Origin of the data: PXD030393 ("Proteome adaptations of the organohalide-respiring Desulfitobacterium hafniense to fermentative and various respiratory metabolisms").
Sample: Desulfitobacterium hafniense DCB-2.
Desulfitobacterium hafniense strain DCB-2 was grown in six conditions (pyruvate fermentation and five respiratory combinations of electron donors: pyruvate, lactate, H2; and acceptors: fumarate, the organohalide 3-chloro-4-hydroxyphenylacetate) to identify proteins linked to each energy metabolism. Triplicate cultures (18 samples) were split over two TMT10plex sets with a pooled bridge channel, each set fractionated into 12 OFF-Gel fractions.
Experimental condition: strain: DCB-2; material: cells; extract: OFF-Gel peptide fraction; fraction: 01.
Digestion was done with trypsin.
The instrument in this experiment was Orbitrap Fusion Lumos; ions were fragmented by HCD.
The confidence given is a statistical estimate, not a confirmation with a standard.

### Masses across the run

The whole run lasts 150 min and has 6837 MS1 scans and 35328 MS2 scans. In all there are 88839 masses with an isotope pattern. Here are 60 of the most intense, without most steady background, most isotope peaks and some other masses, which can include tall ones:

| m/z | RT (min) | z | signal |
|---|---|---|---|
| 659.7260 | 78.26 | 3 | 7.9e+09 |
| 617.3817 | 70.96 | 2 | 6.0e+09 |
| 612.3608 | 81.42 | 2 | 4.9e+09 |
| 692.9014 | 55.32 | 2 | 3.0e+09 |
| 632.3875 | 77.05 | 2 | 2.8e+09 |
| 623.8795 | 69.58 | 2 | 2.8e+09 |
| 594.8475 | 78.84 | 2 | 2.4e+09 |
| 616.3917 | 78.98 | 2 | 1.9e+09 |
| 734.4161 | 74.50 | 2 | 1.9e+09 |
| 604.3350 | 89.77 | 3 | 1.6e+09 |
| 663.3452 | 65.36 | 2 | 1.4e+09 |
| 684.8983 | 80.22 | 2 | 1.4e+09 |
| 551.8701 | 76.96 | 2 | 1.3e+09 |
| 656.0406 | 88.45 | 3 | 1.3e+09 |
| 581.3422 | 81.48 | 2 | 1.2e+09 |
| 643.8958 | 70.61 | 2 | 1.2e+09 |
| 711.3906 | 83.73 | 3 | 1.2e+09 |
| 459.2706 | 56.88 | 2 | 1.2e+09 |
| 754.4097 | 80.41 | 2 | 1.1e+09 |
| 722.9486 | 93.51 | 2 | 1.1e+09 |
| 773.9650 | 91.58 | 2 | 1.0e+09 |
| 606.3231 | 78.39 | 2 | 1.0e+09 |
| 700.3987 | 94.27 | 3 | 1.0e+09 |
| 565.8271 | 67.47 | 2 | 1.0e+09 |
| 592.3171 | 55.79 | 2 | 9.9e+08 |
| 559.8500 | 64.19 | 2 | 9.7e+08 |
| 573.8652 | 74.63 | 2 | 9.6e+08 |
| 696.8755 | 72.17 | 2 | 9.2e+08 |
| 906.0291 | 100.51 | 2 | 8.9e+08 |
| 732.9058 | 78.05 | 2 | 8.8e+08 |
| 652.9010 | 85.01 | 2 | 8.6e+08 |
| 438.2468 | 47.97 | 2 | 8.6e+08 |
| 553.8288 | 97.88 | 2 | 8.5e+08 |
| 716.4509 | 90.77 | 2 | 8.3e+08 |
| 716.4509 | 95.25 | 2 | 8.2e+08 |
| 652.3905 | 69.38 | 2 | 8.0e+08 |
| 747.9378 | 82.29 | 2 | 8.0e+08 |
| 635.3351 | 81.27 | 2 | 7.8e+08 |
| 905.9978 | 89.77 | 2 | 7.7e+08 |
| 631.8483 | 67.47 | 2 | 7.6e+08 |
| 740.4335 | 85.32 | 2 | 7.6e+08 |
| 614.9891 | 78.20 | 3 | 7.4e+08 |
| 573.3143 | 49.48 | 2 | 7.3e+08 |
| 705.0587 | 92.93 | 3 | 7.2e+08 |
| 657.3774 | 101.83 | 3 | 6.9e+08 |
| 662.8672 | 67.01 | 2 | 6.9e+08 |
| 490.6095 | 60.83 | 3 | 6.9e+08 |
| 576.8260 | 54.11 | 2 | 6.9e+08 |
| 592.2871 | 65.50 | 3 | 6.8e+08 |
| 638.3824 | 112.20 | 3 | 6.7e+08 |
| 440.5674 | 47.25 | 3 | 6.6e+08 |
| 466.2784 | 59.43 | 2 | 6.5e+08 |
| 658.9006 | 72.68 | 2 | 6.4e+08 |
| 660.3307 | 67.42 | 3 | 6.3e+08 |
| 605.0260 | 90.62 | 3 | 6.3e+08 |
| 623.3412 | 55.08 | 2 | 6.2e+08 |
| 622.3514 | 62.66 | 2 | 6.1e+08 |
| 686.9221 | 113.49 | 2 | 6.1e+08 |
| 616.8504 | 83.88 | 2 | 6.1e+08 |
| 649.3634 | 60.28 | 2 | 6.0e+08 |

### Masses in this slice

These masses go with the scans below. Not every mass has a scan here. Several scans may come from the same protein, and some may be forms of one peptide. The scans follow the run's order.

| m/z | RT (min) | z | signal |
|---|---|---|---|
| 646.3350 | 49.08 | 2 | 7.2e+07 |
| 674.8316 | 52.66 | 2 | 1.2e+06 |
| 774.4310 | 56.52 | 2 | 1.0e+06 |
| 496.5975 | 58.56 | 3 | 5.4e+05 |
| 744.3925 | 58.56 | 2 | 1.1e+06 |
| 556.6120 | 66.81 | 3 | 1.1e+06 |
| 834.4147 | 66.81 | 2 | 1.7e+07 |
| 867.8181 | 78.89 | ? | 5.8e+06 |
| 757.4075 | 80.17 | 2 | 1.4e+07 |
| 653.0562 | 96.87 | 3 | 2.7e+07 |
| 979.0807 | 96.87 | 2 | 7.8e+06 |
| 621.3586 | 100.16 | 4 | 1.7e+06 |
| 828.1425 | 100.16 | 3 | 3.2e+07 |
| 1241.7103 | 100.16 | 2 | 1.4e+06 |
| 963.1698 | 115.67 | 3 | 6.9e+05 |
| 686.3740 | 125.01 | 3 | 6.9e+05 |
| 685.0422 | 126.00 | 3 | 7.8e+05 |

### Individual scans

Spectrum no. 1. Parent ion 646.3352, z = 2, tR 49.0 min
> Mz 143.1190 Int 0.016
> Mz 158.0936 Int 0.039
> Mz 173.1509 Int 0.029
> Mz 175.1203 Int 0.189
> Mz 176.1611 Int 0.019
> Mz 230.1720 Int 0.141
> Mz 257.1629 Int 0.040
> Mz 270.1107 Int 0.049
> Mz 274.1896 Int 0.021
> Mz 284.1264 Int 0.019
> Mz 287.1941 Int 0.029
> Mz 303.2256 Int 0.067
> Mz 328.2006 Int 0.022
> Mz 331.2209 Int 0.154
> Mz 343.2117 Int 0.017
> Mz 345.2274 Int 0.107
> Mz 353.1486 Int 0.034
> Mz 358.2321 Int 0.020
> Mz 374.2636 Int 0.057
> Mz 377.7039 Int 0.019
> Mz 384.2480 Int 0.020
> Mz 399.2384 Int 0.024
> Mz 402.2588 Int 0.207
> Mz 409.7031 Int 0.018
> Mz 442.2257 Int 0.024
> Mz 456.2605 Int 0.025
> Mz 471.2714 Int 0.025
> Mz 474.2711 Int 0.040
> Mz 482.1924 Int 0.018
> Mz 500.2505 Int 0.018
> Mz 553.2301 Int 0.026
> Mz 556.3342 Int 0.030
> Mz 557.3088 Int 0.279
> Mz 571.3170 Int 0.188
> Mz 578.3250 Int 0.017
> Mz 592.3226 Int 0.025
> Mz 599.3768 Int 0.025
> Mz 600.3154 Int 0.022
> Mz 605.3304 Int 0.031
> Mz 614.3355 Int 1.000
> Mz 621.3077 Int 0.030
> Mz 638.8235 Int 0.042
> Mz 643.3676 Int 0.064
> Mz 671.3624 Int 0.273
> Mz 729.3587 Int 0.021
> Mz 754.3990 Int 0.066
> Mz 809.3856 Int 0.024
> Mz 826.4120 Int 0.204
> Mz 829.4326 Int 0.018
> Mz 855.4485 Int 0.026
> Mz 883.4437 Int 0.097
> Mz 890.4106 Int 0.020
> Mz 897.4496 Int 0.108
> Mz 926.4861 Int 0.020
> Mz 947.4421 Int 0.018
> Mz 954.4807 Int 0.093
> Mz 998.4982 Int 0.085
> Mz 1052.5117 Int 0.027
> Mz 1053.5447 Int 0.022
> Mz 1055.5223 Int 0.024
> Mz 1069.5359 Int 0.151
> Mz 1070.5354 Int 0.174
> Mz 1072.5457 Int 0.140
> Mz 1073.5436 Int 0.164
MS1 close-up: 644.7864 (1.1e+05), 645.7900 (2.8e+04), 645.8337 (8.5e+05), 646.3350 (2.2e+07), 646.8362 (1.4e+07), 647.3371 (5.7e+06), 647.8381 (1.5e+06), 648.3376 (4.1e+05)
Best candidate: (+229.16)-TAPGDM(+15.99)EAVR
Chance of being right: 0.99
Protein: Probable transcriptional regulatory protein Dhaf_3629 (Dhaf_3629, B8FQV9)
Explained peaks:
ion	m/z
prec-CH4SO++	614.34
y5-CH4SO	557.31
b5	671.36
b2	402.26
y8-CH4SO	826.41
y1	175.12
b1	331.22
cleaved tag	230.17
y9-CH4SO	897.45
y3	345.23
b7-CH4SO	883.44
b8-CH4SO	954.48
a1	303.23
b6-CH4SO	754.40
a5	643.37
a2	374.26
internal-PGD	270.11
y4	474.27
y2-NH3	257.16
y1-NH3	158.09
b4	556.33
y5	621.31
y4-H2O	456.26
b9-CH4SO	1053.54
y3-NH3	328.20
y7-CH4SO	729.36
y2	274.19
y8	890.41
b2-H2O	384.25
b7	947.44

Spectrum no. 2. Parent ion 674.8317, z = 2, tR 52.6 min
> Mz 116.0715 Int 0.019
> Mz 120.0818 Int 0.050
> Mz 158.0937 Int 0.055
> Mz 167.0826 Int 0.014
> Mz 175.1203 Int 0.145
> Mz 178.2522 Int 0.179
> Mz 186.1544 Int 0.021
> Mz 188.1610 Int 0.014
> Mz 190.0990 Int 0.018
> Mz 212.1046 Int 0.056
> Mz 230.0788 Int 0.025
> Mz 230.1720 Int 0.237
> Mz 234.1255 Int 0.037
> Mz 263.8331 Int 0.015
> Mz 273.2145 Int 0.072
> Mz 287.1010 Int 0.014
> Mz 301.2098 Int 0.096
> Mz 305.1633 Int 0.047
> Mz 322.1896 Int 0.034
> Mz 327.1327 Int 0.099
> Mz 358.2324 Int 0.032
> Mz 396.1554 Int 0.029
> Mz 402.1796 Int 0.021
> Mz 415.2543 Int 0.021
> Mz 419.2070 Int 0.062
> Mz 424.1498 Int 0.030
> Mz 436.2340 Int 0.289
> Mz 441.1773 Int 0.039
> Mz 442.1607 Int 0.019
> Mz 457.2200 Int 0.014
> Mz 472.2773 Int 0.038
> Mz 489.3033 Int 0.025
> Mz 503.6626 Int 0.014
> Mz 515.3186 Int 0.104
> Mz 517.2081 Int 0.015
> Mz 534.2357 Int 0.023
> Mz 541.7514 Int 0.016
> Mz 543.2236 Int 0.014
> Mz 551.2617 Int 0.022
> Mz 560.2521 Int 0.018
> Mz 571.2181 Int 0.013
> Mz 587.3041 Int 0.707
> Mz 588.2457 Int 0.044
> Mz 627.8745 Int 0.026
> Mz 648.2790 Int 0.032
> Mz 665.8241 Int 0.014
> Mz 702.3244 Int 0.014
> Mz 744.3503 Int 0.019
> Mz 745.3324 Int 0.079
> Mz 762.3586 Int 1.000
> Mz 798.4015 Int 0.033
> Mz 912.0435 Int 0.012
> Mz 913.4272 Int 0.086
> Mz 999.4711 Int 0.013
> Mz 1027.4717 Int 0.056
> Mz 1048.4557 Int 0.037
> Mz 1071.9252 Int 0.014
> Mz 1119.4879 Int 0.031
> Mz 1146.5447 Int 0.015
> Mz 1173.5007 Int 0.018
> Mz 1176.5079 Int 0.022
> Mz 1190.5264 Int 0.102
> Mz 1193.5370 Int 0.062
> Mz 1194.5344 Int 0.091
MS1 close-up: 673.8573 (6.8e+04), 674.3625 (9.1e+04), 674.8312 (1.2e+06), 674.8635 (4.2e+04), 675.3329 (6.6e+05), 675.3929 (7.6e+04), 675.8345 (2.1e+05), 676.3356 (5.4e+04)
Best candidate: (+229.16)-AGGGDPNN(+0.98)NFR
Chance of being right: 0.99
Protein: Probable transcriptional regulatory protein Dhaf_3629 (Dhaf_3629, B8FQV9)
Explained peaks:
ion	m/z
y6	762.36
b5	587.30
y3	436.23
cleaved tag	230.17
y1	175.12
internal-DPN	327.13
b1	301.21
b8	913.43
y6-NH3	745.33
a1	273.21
y3-NH3	419.21
b9	1027.47
internal-PN	212.10
y1-NH3	158.09
imm. F	120.08
y2-NH3	305.16
internal-PNN(+0.98)NF	588.25
internal-PNN(+0.98)N	441.18
b4	472.28
y10	1048.46
y2	322.19
b7	798.40
b2	358.23
y5-NH3	648.28
internal-NN(+0.98)	230.08
y4-NH3	534.24
y4	551.26
b3	415.25
internal-DPNN(+0.98)	442.16
prec-H2O++	665.82
internal-GGGD	287.10
a9	999.47

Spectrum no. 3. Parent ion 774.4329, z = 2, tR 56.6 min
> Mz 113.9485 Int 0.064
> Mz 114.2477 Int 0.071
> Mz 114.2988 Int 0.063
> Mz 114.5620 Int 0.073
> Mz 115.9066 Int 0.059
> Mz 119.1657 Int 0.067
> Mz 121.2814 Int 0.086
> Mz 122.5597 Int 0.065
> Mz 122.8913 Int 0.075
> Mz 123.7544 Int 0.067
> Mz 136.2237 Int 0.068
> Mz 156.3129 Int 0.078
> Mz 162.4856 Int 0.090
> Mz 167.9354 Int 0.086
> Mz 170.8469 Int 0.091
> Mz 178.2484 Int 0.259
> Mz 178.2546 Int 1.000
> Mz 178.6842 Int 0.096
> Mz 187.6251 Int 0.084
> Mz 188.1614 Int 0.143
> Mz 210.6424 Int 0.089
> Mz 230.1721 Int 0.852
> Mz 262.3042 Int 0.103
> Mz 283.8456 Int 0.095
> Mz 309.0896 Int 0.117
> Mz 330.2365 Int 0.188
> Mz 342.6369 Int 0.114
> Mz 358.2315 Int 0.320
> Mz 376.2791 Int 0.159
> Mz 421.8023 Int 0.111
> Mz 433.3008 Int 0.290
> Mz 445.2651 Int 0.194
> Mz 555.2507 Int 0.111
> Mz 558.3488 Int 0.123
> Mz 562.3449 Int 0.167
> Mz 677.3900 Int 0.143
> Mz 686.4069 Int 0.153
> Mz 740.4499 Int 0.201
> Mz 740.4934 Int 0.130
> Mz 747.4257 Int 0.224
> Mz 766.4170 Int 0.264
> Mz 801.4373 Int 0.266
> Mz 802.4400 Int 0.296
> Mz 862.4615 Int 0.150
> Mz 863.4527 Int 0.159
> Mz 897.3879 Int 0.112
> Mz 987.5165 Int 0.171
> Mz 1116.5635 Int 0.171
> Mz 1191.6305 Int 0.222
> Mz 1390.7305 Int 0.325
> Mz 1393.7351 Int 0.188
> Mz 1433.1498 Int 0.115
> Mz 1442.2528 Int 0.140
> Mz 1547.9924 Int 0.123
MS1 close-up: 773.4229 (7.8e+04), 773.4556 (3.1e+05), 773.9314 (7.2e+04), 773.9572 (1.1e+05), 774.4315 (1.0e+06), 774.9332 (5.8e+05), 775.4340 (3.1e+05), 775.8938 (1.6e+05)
Best candidate: (+229.16)-QSIQDANEGK(+229.16)
Chance of being right: 0.99
Protein: Addiction module antitoxin, RelB/DinJ family (Dhaf_2025, B8FRE7)
Explained peaks:
ion	m/z
cleaved tag	230.17
b1	358.23
y2	433.30
b5	801.44
y5	747.43
b2	445.27
a1	330.24
y3	562.34
y1	376.28
b4	686.41
y6	862.46
b3	558.35

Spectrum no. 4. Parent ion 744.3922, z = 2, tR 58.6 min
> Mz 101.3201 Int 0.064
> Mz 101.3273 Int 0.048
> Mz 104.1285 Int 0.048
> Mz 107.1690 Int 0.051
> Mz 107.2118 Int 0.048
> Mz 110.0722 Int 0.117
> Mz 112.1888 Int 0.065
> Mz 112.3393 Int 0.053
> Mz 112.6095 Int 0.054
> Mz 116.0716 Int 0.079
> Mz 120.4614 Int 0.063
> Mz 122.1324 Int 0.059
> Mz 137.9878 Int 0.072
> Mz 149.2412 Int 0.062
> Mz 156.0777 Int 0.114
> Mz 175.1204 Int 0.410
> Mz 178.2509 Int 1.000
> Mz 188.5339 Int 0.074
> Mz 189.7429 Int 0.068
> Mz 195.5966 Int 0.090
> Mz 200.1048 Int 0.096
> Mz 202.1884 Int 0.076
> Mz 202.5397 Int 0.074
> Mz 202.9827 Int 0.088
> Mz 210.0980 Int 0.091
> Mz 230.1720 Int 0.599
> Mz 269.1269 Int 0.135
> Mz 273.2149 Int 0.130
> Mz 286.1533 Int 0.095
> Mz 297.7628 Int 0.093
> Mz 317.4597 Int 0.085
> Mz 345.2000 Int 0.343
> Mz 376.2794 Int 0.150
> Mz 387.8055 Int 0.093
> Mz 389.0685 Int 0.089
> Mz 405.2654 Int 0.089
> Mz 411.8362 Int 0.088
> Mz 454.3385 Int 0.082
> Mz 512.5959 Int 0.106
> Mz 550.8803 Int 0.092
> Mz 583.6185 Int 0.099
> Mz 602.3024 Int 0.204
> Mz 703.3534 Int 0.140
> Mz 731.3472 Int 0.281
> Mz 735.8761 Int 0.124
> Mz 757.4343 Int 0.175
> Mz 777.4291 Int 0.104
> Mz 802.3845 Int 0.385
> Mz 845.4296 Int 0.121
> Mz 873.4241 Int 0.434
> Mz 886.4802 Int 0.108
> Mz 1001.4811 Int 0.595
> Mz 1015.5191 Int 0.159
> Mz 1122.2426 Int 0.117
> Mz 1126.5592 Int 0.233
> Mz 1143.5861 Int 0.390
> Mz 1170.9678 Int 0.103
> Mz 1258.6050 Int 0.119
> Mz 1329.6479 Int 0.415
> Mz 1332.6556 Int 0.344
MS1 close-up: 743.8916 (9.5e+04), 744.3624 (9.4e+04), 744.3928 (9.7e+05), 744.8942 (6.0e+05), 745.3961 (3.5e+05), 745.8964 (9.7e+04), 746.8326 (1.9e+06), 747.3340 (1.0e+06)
Best candidate: (+229.16)-DQEEAAQLAQR
Chance of being right: 0.99
Protein: DUF3893 domain-containing protein (Dhaf_0647, B8FVS6)
Explained peaks:
ion	m/z
cleaved tag	230.17
b7	1001.48
b6	873.42
y1	175.12
y10	1143.59
b5	802.38
b1	345.20
b4	731.35
y10-NH3	1126.56
b3	602.30
y7	757.43
y9	1015.52
a4	703.35
prec-NH3++	735.88
a6	845.43
y8	886.48
y2-NH3	286.15

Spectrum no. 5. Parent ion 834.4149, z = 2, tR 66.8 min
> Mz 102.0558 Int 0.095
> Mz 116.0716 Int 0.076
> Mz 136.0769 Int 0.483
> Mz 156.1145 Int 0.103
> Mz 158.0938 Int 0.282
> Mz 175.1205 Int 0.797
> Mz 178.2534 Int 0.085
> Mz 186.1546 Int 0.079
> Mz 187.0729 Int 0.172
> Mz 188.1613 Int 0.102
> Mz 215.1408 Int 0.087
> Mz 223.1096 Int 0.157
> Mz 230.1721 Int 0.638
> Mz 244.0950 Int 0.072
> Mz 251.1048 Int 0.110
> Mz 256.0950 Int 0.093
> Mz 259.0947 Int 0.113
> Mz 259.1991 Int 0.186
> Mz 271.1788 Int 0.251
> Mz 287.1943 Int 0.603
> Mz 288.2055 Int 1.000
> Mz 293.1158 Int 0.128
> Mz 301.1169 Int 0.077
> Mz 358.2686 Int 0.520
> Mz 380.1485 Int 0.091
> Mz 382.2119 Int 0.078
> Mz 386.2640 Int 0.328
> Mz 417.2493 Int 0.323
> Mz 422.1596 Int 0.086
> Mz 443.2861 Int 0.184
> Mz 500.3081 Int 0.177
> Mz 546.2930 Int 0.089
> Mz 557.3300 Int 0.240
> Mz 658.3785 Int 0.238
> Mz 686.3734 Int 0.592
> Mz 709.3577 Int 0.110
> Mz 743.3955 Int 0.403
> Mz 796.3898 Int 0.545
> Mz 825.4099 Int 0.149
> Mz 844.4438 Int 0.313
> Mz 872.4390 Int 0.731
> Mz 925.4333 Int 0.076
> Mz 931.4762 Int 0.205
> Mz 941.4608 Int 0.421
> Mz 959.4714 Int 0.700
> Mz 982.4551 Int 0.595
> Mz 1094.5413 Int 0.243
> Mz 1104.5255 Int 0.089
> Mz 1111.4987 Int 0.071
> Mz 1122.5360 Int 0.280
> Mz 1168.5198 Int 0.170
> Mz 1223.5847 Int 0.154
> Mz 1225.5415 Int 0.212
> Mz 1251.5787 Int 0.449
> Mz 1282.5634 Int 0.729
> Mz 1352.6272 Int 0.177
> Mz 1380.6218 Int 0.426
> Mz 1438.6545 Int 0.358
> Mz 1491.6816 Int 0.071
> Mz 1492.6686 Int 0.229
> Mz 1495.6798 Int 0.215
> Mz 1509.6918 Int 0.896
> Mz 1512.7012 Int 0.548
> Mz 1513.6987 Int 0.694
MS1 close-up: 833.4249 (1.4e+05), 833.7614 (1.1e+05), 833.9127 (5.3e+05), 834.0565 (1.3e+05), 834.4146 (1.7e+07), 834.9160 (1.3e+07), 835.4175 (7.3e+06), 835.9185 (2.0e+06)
Best candidate: (+229.16)-GVGGGEGESYEELR
Chance of being right: 0.99
Protein: Probable transcriptional regulatory protein Dhaf_3629 (Dhaf_3629, B8FQV9)
Explained peaks:
ion	m/z
y2	288.21
y1	175.12
b8	872.44
y12	1282.56
b9	959.47
cleaved tag	230.17
b1	287.19
y8	982.46
b6	686.37
y6	796.39
a2	358.27
imm. Y	136.08
b11	1251.58
b12	1380.62
b9-H2O	941.46
b7	743.40
b2	386.26
y3	417.25
a8	844.44
y1-NH3	158.09
b10	1122.54
y2-NH3	271.18
a10	1094.54
b5	557.33
a6	658.38
y11	1225.54
a9	931.48
a1	259.20
b3	443.29
b4	500.31
a12	1352.63
internal-GE	187.07
y10	1168.52
internal-SY-CO	223.11
a11	1223.58
prec-H2O++	825.41
internal-YE	293.12
internal-EE	259.09
internal-SY	251.10
y5	709.36
imm. E	102.06
internal-ESY	380.15
y4	546.29
b10-H2O	1104.53
internal-YEE	422.16
internal-GGGE	301.12
y7	925.43
internal-GGE	244.10
y9	1111.50

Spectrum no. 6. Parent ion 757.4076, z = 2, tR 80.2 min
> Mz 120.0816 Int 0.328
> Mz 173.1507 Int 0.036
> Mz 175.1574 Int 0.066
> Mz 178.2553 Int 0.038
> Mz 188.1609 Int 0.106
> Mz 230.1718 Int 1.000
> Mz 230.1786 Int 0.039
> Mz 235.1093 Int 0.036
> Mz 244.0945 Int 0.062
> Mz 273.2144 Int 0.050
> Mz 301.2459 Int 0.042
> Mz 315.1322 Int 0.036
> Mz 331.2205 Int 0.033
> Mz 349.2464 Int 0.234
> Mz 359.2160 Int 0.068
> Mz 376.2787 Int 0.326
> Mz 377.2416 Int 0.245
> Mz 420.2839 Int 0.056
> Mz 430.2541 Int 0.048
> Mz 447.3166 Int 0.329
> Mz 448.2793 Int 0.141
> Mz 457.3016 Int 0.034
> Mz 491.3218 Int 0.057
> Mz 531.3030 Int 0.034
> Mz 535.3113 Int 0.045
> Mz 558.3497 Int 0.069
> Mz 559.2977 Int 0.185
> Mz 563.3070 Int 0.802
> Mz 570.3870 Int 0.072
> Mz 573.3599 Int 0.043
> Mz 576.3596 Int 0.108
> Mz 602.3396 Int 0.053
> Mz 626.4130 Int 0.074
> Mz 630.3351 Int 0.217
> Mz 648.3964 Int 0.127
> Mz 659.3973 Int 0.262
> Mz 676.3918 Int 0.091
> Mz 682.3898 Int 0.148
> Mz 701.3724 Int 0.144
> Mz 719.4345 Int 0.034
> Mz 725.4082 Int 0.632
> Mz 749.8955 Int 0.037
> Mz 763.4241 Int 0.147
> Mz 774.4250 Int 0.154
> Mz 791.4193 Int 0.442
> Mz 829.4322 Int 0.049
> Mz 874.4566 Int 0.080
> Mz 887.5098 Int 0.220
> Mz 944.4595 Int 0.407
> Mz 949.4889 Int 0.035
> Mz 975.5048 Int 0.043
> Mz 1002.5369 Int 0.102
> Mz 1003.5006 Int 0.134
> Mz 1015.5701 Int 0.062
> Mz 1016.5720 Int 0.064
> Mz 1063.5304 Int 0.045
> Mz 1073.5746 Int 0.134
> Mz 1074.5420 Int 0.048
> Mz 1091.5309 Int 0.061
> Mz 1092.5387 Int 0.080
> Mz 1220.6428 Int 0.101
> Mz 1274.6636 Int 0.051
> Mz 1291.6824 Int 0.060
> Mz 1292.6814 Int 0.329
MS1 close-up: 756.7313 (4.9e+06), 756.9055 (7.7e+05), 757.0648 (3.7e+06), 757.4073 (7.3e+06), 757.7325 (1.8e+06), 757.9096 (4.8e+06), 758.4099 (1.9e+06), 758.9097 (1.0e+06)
Best candidate: (+229.16)-FADIDM(+15.99)EAK(+229.16)
Chance of being right: 0.99
Protein: Periplasmic binding protein (Dhaf_0343, B8G1N7)
Explained peaks:
ion	m/z
cleaved tag	230.17
b3	563.31
prec-CH4SO++	725.41
b5	791.42
y2	447.32
imm. F	120.08
y1	376.28
y4-CH4SO	659.40
b1	377.24
a1	349.25
y6-CH4SO	887.51
y5-CH4SO	774.43
a5	763.42
b2	448.28
b7-CH4SO	1003.50
y8-CH4SO	1073.57
a4	648.40
y3	576.36
y7-CH4SO	1002.54
b4	676.39
b6-CH4SO	874.46
y3-H2O	558.35
a2	420.28
b8-CH4SO	1074.54
a3	535.31

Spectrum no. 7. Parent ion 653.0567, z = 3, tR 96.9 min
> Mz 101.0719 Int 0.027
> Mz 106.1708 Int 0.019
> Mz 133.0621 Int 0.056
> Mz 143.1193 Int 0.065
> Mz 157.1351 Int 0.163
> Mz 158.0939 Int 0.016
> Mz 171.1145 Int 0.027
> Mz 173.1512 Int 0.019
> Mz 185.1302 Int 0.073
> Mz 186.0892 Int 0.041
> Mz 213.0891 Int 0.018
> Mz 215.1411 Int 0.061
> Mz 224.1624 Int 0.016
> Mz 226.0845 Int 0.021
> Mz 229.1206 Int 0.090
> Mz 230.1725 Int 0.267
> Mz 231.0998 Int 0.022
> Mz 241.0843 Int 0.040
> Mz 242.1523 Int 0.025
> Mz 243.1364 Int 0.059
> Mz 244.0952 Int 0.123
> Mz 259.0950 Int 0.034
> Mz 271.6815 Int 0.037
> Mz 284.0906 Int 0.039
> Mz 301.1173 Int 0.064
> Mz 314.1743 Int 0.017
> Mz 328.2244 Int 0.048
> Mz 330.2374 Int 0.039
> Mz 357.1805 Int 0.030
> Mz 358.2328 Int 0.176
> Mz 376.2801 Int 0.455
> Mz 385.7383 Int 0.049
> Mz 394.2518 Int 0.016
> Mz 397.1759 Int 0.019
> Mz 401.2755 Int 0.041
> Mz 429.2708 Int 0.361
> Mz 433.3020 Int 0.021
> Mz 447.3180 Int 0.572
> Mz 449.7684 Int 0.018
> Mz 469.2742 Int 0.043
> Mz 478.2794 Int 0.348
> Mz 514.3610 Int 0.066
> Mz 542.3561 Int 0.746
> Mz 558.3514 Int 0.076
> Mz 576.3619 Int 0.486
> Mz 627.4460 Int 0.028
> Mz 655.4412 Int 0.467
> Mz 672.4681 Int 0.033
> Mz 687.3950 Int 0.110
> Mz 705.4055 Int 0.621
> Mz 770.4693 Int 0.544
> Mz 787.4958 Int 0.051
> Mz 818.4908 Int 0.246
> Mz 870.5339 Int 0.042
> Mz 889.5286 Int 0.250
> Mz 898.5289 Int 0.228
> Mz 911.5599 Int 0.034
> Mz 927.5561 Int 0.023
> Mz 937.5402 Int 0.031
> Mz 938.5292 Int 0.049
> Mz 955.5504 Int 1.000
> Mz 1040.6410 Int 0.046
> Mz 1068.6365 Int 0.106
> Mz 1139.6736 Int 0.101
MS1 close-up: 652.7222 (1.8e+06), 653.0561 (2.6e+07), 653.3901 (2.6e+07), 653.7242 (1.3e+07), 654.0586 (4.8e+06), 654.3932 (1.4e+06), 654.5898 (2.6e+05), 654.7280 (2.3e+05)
Best candidate: (+229.16)-QALLDQGIAIEEAK(+229.16)
Chance of being right: 0.99
Protein: Probable transcriptional regulatory protein Dhaf_3629 (Dhaf_3629, B8FQV9)
Explained peaks:
ion	m/z
b7	955.55
b3	542.36
y4	705.41
y2	447.32
b5	770.47
y3	576.36
b4	655.44
y1	376.28
b2	429.27
cleaved tag	230.17
y6	889.53
y5	818.49
b6	898.53
b1	358.23
internal-AL-CO	157.14
internal-DQ	244.10
y4-H2O	687.40
b8	1068.64
b9	1139.67
internal-LD	229.12
y3-H2O	558.35
internal-AL	185.13
a3	514.36
internal-GI-CO	143.12
internal-DQG	301.12
internal-IE-CO	215.14
internal-IE	243.14
b7-NH3	938.53
a8	1040.64
a6	870.53
internal-QG	186.09
a2	401.28
internal-EE-H2O	241.08
a1	330.24
internal-EE	259.10
b7-H2O	937.54
internal-LDQ	357.18
a4	627.45
internal-GI	171.11
imm. Q	101.07
internal-GIA	242.15
a7	927.56
internal-EE-CO	231.10
internal-AIE	314.17
internal-QG-CO	158.09
y2++	224.16

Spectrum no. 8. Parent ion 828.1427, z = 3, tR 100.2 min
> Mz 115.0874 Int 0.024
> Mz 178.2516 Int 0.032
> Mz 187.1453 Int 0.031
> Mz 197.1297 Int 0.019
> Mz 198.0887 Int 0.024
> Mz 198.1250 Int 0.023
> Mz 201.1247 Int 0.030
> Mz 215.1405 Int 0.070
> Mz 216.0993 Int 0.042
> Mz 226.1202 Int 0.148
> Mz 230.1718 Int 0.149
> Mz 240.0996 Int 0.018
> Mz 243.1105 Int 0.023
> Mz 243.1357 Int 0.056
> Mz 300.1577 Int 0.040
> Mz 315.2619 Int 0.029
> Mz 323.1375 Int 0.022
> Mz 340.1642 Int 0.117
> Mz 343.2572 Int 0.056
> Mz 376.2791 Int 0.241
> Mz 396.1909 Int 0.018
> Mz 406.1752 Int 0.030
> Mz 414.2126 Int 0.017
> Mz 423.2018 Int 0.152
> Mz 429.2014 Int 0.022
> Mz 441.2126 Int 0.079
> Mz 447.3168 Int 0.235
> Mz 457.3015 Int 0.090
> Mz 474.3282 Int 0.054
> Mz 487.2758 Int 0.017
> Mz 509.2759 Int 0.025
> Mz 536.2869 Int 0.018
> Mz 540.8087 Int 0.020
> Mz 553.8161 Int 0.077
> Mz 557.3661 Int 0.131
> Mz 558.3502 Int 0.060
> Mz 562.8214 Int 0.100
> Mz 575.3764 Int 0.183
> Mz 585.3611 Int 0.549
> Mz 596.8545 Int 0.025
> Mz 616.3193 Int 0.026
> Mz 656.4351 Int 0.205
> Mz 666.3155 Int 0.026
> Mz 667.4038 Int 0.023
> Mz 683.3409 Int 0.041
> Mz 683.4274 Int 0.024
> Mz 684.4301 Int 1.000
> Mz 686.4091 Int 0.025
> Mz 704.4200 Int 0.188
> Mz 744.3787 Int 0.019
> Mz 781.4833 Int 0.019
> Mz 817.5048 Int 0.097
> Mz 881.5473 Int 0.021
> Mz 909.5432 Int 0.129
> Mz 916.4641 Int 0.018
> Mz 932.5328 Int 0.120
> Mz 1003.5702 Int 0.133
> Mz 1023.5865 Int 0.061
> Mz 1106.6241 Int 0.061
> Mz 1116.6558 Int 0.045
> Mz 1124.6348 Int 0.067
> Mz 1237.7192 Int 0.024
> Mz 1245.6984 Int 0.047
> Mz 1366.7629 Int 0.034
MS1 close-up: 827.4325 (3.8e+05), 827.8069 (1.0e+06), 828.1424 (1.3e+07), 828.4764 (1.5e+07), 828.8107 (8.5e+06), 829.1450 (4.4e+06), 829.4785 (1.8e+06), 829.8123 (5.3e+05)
Best candidate: (+229.16)-INQVPQNTIEIADLEQAK(+229.16)
Chance of being right: 0.99
Protein: Probable transcriptional regulatory protein Dhaf_3629 (Dhaf_3629, B8FQV9)
Explained peaks:
ion	m/z
b4	684.43
b3	585.36
y1	376.28
y2	447.32
a4	656.44
y4	704.42
y3	575.38
cleaved tag	230.17
internal-PQ	226.12
y7	1003.57
a3	557.37
b6	909.54
y6	932.53
internal-PQN	340.16
y5	817.50
b2	457.30
internal-PQNT	441.21
internal-TI	215.14
b8	1124.63
b8-H2O	1106.62
b7	1023.59
y3-NH3	558.35
b1	343.26
internal-IE	243.14
y9	1245.70
y8	1116.66
internal-NT	216.10
internal-PQNTIE	683.34
internal-IAD	300.16
b10	1366.76
internal-TI-CO	187.15
a1	315.26
y4-H2O	686.41
internal-NT-H2O	198.09
b9	1237.72
internal-PQ-CO	198.13
b4-NH3	667.40
internal-NQ	243.11
internal-EIAD	429.20
a6	881.55
internal-VP	197.13
b5	781.48

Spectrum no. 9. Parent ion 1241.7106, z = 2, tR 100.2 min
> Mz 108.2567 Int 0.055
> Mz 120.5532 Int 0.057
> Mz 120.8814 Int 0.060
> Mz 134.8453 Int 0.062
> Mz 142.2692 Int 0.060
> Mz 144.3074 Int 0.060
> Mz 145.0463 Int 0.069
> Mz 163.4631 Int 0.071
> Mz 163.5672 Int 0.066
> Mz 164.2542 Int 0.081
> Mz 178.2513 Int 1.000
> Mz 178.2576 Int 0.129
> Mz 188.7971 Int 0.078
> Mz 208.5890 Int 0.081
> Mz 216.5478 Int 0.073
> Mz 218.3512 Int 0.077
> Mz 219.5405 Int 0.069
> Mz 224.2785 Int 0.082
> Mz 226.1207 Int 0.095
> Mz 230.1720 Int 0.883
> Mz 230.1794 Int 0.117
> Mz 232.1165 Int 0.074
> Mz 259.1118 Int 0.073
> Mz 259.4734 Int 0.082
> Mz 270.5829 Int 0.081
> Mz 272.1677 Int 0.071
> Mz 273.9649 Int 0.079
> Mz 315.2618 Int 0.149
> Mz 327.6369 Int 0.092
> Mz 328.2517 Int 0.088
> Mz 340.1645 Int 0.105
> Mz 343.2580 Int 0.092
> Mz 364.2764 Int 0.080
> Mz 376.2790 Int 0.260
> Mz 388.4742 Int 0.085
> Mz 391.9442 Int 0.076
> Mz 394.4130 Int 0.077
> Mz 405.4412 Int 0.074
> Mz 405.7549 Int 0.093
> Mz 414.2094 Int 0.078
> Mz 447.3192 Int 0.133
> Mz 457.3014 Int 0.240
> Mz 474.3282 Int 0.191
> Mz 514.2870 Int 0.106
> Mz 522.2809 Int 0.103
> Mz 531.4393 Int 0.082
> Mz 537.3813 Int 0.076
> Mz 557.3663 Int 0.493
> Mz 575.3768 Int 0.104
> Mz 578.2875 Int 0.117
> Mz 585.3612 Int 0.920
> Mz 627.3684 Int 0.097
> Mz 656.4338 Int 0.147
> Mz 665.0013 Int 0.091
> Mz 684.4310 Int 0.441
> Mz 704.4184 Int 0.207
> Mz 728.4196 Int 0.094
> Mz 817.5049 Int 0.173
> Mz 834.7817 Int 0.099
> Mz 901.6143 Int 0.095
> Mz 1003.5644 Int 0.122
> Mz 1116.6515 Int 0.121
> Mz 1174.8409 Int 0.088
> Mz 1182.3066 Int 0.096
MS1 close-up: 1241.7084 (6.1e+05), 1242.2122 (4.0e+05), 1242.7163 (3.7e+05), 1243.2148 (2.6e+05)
The same neutral mass as scan 8, at another charge and at about the same time. Shared peaks include scan 8's b4, y1, y2, y3, y4, y5, y7 and y8.
Best candidate: (+229.16)-INQVPQNTIEIADLEQAK(+229.16)
Chance of being right: 0.99
Protein: Probable transcriptional regulatory protein Dhaf_3629 (Dhaf_3629, B8FQV9)
Explained peaks:
ion	m/z
b3	585.36
cleaved tag	230.17
a3	557.37
b4	684.43
y1	376.28
b2	457.30
y4	704.42
y5	817.50
a1	315.26
a4	656.43
y2	447.32
y7	1003.56
y8	1116.65
internal-PQN	340.16
y3	575.38
b1	343.26

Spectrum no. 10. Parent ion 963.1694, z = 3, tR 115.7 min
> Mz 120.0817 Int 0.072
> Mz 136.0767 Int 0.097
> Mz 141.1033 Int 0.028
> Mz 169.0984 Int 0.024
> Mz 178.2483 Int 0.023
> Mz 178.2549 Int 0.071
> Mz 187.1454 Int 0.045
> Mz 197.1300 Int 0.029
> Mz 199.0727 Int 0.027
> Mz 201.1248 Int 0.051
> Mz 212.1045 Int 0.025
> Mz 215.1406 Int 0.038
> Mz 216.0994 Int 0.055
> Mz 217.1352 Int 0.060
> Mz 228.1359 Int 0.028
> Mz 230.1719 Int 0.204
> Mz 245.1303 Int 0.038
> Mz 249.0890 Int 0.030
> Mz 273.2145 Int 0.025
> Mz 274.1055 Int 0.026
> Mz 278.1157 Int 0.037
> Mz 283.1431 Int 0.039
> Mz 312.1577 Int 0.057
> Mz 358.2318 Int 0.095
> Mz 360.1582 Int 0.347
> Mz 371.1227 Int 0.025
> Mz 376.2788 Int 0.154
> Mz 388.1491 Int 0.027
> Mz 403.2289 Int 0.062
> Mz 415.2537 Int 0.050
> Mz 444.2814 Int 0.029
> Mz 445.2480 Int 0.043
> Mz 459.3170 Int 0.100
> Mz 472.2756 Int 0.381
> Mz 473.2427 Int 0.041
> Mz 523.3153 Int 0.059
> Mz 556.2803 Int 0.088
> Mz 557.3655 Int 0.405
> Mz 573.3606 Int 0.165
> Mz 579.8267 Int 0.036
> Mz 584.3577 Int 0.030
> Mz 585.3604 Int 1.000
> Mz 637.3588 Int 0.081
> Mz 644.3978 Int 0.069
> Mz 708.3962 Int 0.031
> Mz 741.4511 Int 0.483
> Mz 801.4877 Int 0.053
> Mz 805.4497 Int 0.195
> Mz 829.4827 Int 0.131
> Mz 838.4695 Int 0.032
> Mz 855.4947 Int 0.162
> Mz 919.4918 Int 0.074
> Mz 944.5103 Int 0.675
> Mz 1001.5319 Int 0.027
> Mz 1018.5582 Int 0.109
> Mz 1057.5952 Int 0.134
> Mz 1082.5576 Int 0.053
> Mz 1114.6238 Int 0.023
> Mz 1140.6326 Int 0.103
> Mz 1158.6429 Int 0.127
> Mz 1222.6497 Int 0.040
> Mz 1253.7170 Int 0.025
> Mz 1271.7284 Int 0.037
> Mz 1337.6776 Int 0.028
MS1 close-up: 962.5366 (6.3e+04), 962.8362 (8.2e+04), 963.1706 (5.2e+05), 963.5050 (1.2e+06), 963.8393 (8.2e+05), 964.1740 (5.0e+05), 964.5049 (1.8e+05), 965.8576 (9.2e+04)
Best candidate: (+229.16)-QGGIPFDITLNTDGFYNPANM(+15.99)K(+229.16)
Chance of being right: 0.99
Protein: Addiction module antitoxin, RelB/DinJ family (Dhaf_2025, B8FRE7)
Explained peaks:
ion	m/z
b4	585.36
b7	944.51
y5-CH4SO	741.45
a4	557.37
b3	472.28
internal-PFD	360.16
cleaved tag	230.17
y5	805.45
y3-CH4SO	573.36
y6-CH4SO	855.49
y1	376.28
b8	1057.60
b6	829.48
b9	1158.64
y7-CH4SO	1018.56
b9-H2O	1140.63
y2-CH4SO	459.32
imm. Y	136.08
b1	358.23
y3	637.36
y6	919.49
imm. F	120.08
y4-CH4SO	644.40
y5++	403.23
internal-PF-CO	217.14
y2	523.32
internal-NT	216.10
y7	1082.56
a6	801.49
b2	415.25
internal-IT-CO	187.15
internal-IPFD	473.24
y9-CH4SO	1222.65
internal-NPA	283.14
internal-PF	245.13
internal-IT	215.14
b10	1271.73
internal-YN	278.12
y4	708.40
a3	444.28
internal-IT-H2O	197.13
internal-LN	228.14
y10-CH4SO	1337.68
internal-PA-CO	141.10
internal-NTDG	388.15
internal-TDG	274.11
b10-H2O	1253.72
internal-NP	212.10
internal-PA	169.10

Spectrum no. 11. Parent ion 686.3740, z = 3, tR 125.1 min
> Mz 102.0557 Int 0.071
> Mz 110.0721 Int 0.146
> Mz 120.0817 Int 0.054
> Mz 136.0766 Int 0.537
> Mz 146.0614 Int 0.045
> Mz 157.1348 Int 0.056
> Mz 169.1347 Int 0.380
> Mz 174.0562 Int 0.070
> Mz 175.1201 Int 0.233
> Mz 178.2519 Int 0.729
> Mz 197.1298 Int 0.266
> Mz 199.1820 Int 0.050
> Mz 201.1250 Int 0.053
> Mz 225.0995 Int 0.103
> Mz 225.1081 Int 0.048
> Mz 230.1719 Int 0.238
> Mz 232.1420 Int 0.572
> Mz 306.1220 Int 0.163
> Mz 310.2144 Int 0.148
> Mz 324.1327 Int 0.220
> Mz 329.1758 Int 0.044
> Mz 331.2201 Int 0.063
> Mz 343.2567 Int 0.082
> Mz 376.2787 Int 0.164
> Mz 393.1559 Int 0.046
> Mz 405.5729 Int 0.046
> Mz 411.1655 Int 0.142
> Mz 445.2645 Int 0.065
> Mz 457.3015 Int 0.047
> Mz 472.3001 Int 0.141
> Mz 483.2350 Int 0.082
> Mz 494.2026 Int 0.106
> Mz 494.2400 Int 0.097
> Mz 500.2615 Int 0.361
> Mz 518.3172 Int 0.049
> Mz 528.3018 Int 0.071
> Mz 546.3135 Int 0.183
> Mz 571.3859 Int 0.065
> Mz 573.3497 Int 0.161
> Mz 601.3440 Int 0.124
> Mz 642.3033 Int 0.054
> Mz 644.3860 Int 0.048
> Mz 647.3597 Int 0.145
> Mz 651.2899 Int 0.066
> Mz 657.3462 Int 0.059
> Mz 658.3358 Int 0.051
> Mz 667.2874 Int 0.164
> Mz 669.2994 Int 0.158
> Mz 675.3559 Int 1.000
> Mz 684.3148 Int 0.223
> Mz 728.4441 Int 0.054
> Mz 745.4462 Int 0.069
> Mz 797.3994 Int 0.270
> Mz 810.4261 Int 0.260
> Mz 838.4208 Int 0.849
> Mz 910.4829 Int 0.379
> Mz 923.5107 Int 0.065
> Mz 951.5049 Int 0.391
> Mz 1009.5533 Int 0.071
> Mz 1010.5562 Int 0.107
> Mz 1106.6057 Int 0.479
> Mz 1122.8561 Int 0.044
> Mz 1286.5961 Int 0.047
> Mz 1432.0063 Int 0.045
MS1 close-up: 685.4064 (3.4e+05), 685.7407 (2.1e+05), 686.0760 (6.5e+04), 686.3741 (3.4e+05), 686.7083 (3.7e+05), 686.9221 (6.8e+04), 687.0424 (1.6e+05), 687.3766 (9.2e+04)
Best candidate: (+229.16)-TNTEYLPVLLW(+3.99)FDGR
Chance of being right: 0.90
Protein: DUF3893 domain-containing protein (Dhaf_0647, B8FVS6)
Explained peaks:
ion	m/z
b4	675.36
b5	838.42
y2	232.14
imm. Y	136.08
y9	1106.61
b6	951.50
internal-PV-CO	169.13
y7	910.48
y6	797.40
internal-PV	197.13
a5	810.43
cleaved tag	230.17
y1	175.12
y5	684.31
b3	546.31
y5-NH3	667.29
internal-LPV	310.21
a4	647.36
y10-H2O++	601.34
y4	494.24
b3-H2O	528.30
imm. E	102.06
y8	1009.55
a6	923.51
b2	445.26
b1	331.22
b4-H2O	657.35
imm. F	120.08
a3	518.32

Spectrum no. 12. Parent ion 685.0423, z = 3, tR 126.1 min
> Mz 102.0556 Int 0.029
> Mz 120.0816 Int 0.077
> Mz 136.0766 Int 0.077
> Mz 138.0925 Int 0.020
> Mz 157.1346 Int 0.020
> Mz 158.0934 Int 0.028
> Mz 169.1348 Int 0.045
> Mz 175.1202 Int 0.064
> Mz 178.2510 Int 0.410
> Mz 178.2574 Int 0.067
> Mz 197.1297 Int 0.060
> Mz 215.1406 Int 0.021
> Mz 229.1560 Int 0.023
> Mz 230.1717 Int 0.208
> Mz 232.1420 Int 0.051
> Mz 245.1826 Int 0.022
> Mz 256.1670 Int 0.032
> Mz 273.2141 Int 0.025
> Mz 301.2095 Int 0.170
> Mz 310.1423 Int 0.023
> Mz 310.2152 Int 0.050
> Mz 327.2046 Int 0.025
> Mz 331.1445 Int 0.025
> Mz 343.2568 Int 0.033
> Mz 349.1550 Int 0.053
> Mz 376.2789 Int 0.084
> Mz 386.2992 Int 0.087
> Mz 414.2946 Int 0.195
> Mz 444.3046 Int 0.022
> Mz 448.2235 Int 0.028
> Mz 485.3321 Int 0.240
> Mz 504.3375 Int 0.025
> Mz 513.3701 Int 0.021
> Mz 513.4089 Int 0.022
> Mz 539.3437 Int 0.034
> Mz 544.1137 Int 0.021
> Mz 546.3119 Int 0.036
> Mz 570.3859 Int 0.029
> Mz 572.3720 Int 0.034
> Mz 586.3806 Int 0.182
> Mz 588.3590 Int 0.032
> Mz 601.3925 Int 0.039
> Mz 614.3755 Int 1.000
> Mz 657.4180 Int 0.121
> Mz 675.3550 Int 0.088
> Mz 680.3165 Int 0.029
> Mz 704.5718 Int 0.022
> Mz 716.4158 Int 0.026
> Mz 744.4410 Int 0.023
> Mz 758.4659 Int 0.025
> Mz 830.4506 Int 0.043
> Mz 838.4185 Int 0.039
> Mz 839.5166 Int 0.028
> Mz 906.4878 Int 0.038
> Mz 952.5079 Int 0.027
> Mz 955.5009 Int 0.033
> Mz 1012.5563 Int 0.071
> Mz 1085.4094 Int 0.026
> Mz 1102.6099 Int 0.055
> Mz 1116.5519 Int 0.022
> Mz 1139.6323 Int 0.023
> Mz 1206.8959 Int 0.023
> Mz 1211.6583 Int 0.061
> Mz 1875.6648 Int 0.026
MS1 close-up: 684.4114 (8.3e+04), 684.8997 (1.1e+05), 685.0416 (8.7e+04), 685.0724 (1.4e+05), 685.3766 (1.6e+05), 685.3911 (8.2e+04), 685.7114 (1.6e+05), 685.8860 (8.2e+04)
Compared with scan 11, the neutral mass is about 4.00 Da lighter. Shared peaks include scan 11's b3, b4, b5, y1 and y2. Shifted by that mass: scan 11's y5 to 680.32, y7 to 906.49, y9 to 1102.61.
Best candidate: (+229.16)-TNTEYLPVLLWFDGR
Chance of being right: 0.90
Protein: DUF3893 domain-containing protein (Dhaf_0647, B8FVS6)
Explained peaks:
ion	m/z
cleaved tag	230.17
b4	675.36
imm. Y	136.08
imm. F	120.08
y1	175.12
y9	1102.61
y2	232.14
b5	838.42
y7	906.49
b3	546.31
imm. E	102.06
y5	680.32
y1-NH3	158.09

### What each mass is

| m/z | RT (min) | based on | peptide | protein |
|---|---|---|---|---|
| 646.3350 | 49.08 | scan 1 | (+229.16)-TAPGDM(+15.99)EAVR | Dhaf_3629 |
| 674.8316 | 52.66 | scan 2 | (+229.16)-AGGGDPNN(+0.98)NFR | Dhaf_3629 |
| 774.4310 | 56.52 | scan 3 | (+229.16)-QSIQDANEGK(+229.16) | Addiction module antitoxin, RelB/DinJ family (B8FRE7) |
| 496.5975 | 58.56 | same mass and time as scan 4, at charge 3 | (+229.16)-DQEEAAQLAQR | DUF3893 domain-containing protein (B8FVS6) |
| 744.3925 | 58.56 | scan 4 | (+229.16)-DQEEAAQLAQR | DUF3893 domain-containing protein (B8FVS6) |
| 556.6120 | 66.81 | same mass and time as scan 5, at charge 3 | (+229.16)-GVGGGEGESYEELR | Dhaf_3629 |
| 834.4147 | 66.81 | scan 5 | (+229.16)-GVGGGEGESYEELR | Dhaf_3629 |
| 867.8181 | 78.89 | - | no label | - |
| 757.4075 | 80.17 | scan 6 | (+229.16)-FADIDM(+15.99)EAK(+229.16) | Periplasmic binding protein (B8G1N7) |
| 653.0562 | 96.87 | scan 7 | (+229.16)-QALLDQGIAIEEAK(+229.16) | Dhaf_3629 |
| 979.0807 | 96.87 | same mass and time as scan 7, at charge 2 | (+229.16)-QALLDQGIAIEEAK(+229.16) | Dhaf_3629 |
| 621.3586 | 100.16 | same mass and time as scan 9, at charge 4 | (+229.16)-INQVPQNTIEIADLEQAK(+229.16) | Dhaf_3629 |
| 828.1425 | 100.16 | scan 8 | (+229.16)-INQVPQNTIEIADLEQAK(+229.16) | Dhaf_3629 |
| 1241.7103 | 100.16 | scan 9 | (+229.16)-INQVPQNTIEIADLEQAK(+229.16) | Dhaf_3629 |
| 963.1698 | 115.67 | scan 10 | (+229.16)-QGGIPFDITLNTDGFYNPANM(+15.99)K(+229.16) | Addiction module antitoxin, RelB/DinJ family (B8FRE7) |
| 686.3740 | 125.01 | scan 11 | (+229.16)-TNTEYLPVLLW(+3.99)FDGR | DUF3893 domain-containing protein (B8FVS6) |
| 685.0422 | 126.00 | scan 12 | (+229.16)-TNTEYLPVLLWFDGR | DUF3893 domain-containing protein (B8FVS6) |

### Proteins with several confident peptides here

- Scans 1, 2, 5, 7, 8 and 9: 5 peptides of Probable transcriptional regulatory protein Dhaf_3629 (Dhaf_3629, B8FQV9). These scans cover residues 38-48, 73-86 and 177-218 of its 252 residues.
- Scans 3 and 10: 2 peptides of Addiction module antitoxin, RelB/DinJ family (Dhaf_2025, B8FRE7). These scans cover residues 44-65 and 69-78 of its 87 residues.
- Scans 4, 11 and 12: 2 peptides of DUF3893 domain-containing protein (Dhaf_0647, B8FVS6). These scans cover residues 577-591 and 767-777 of its 854 residues.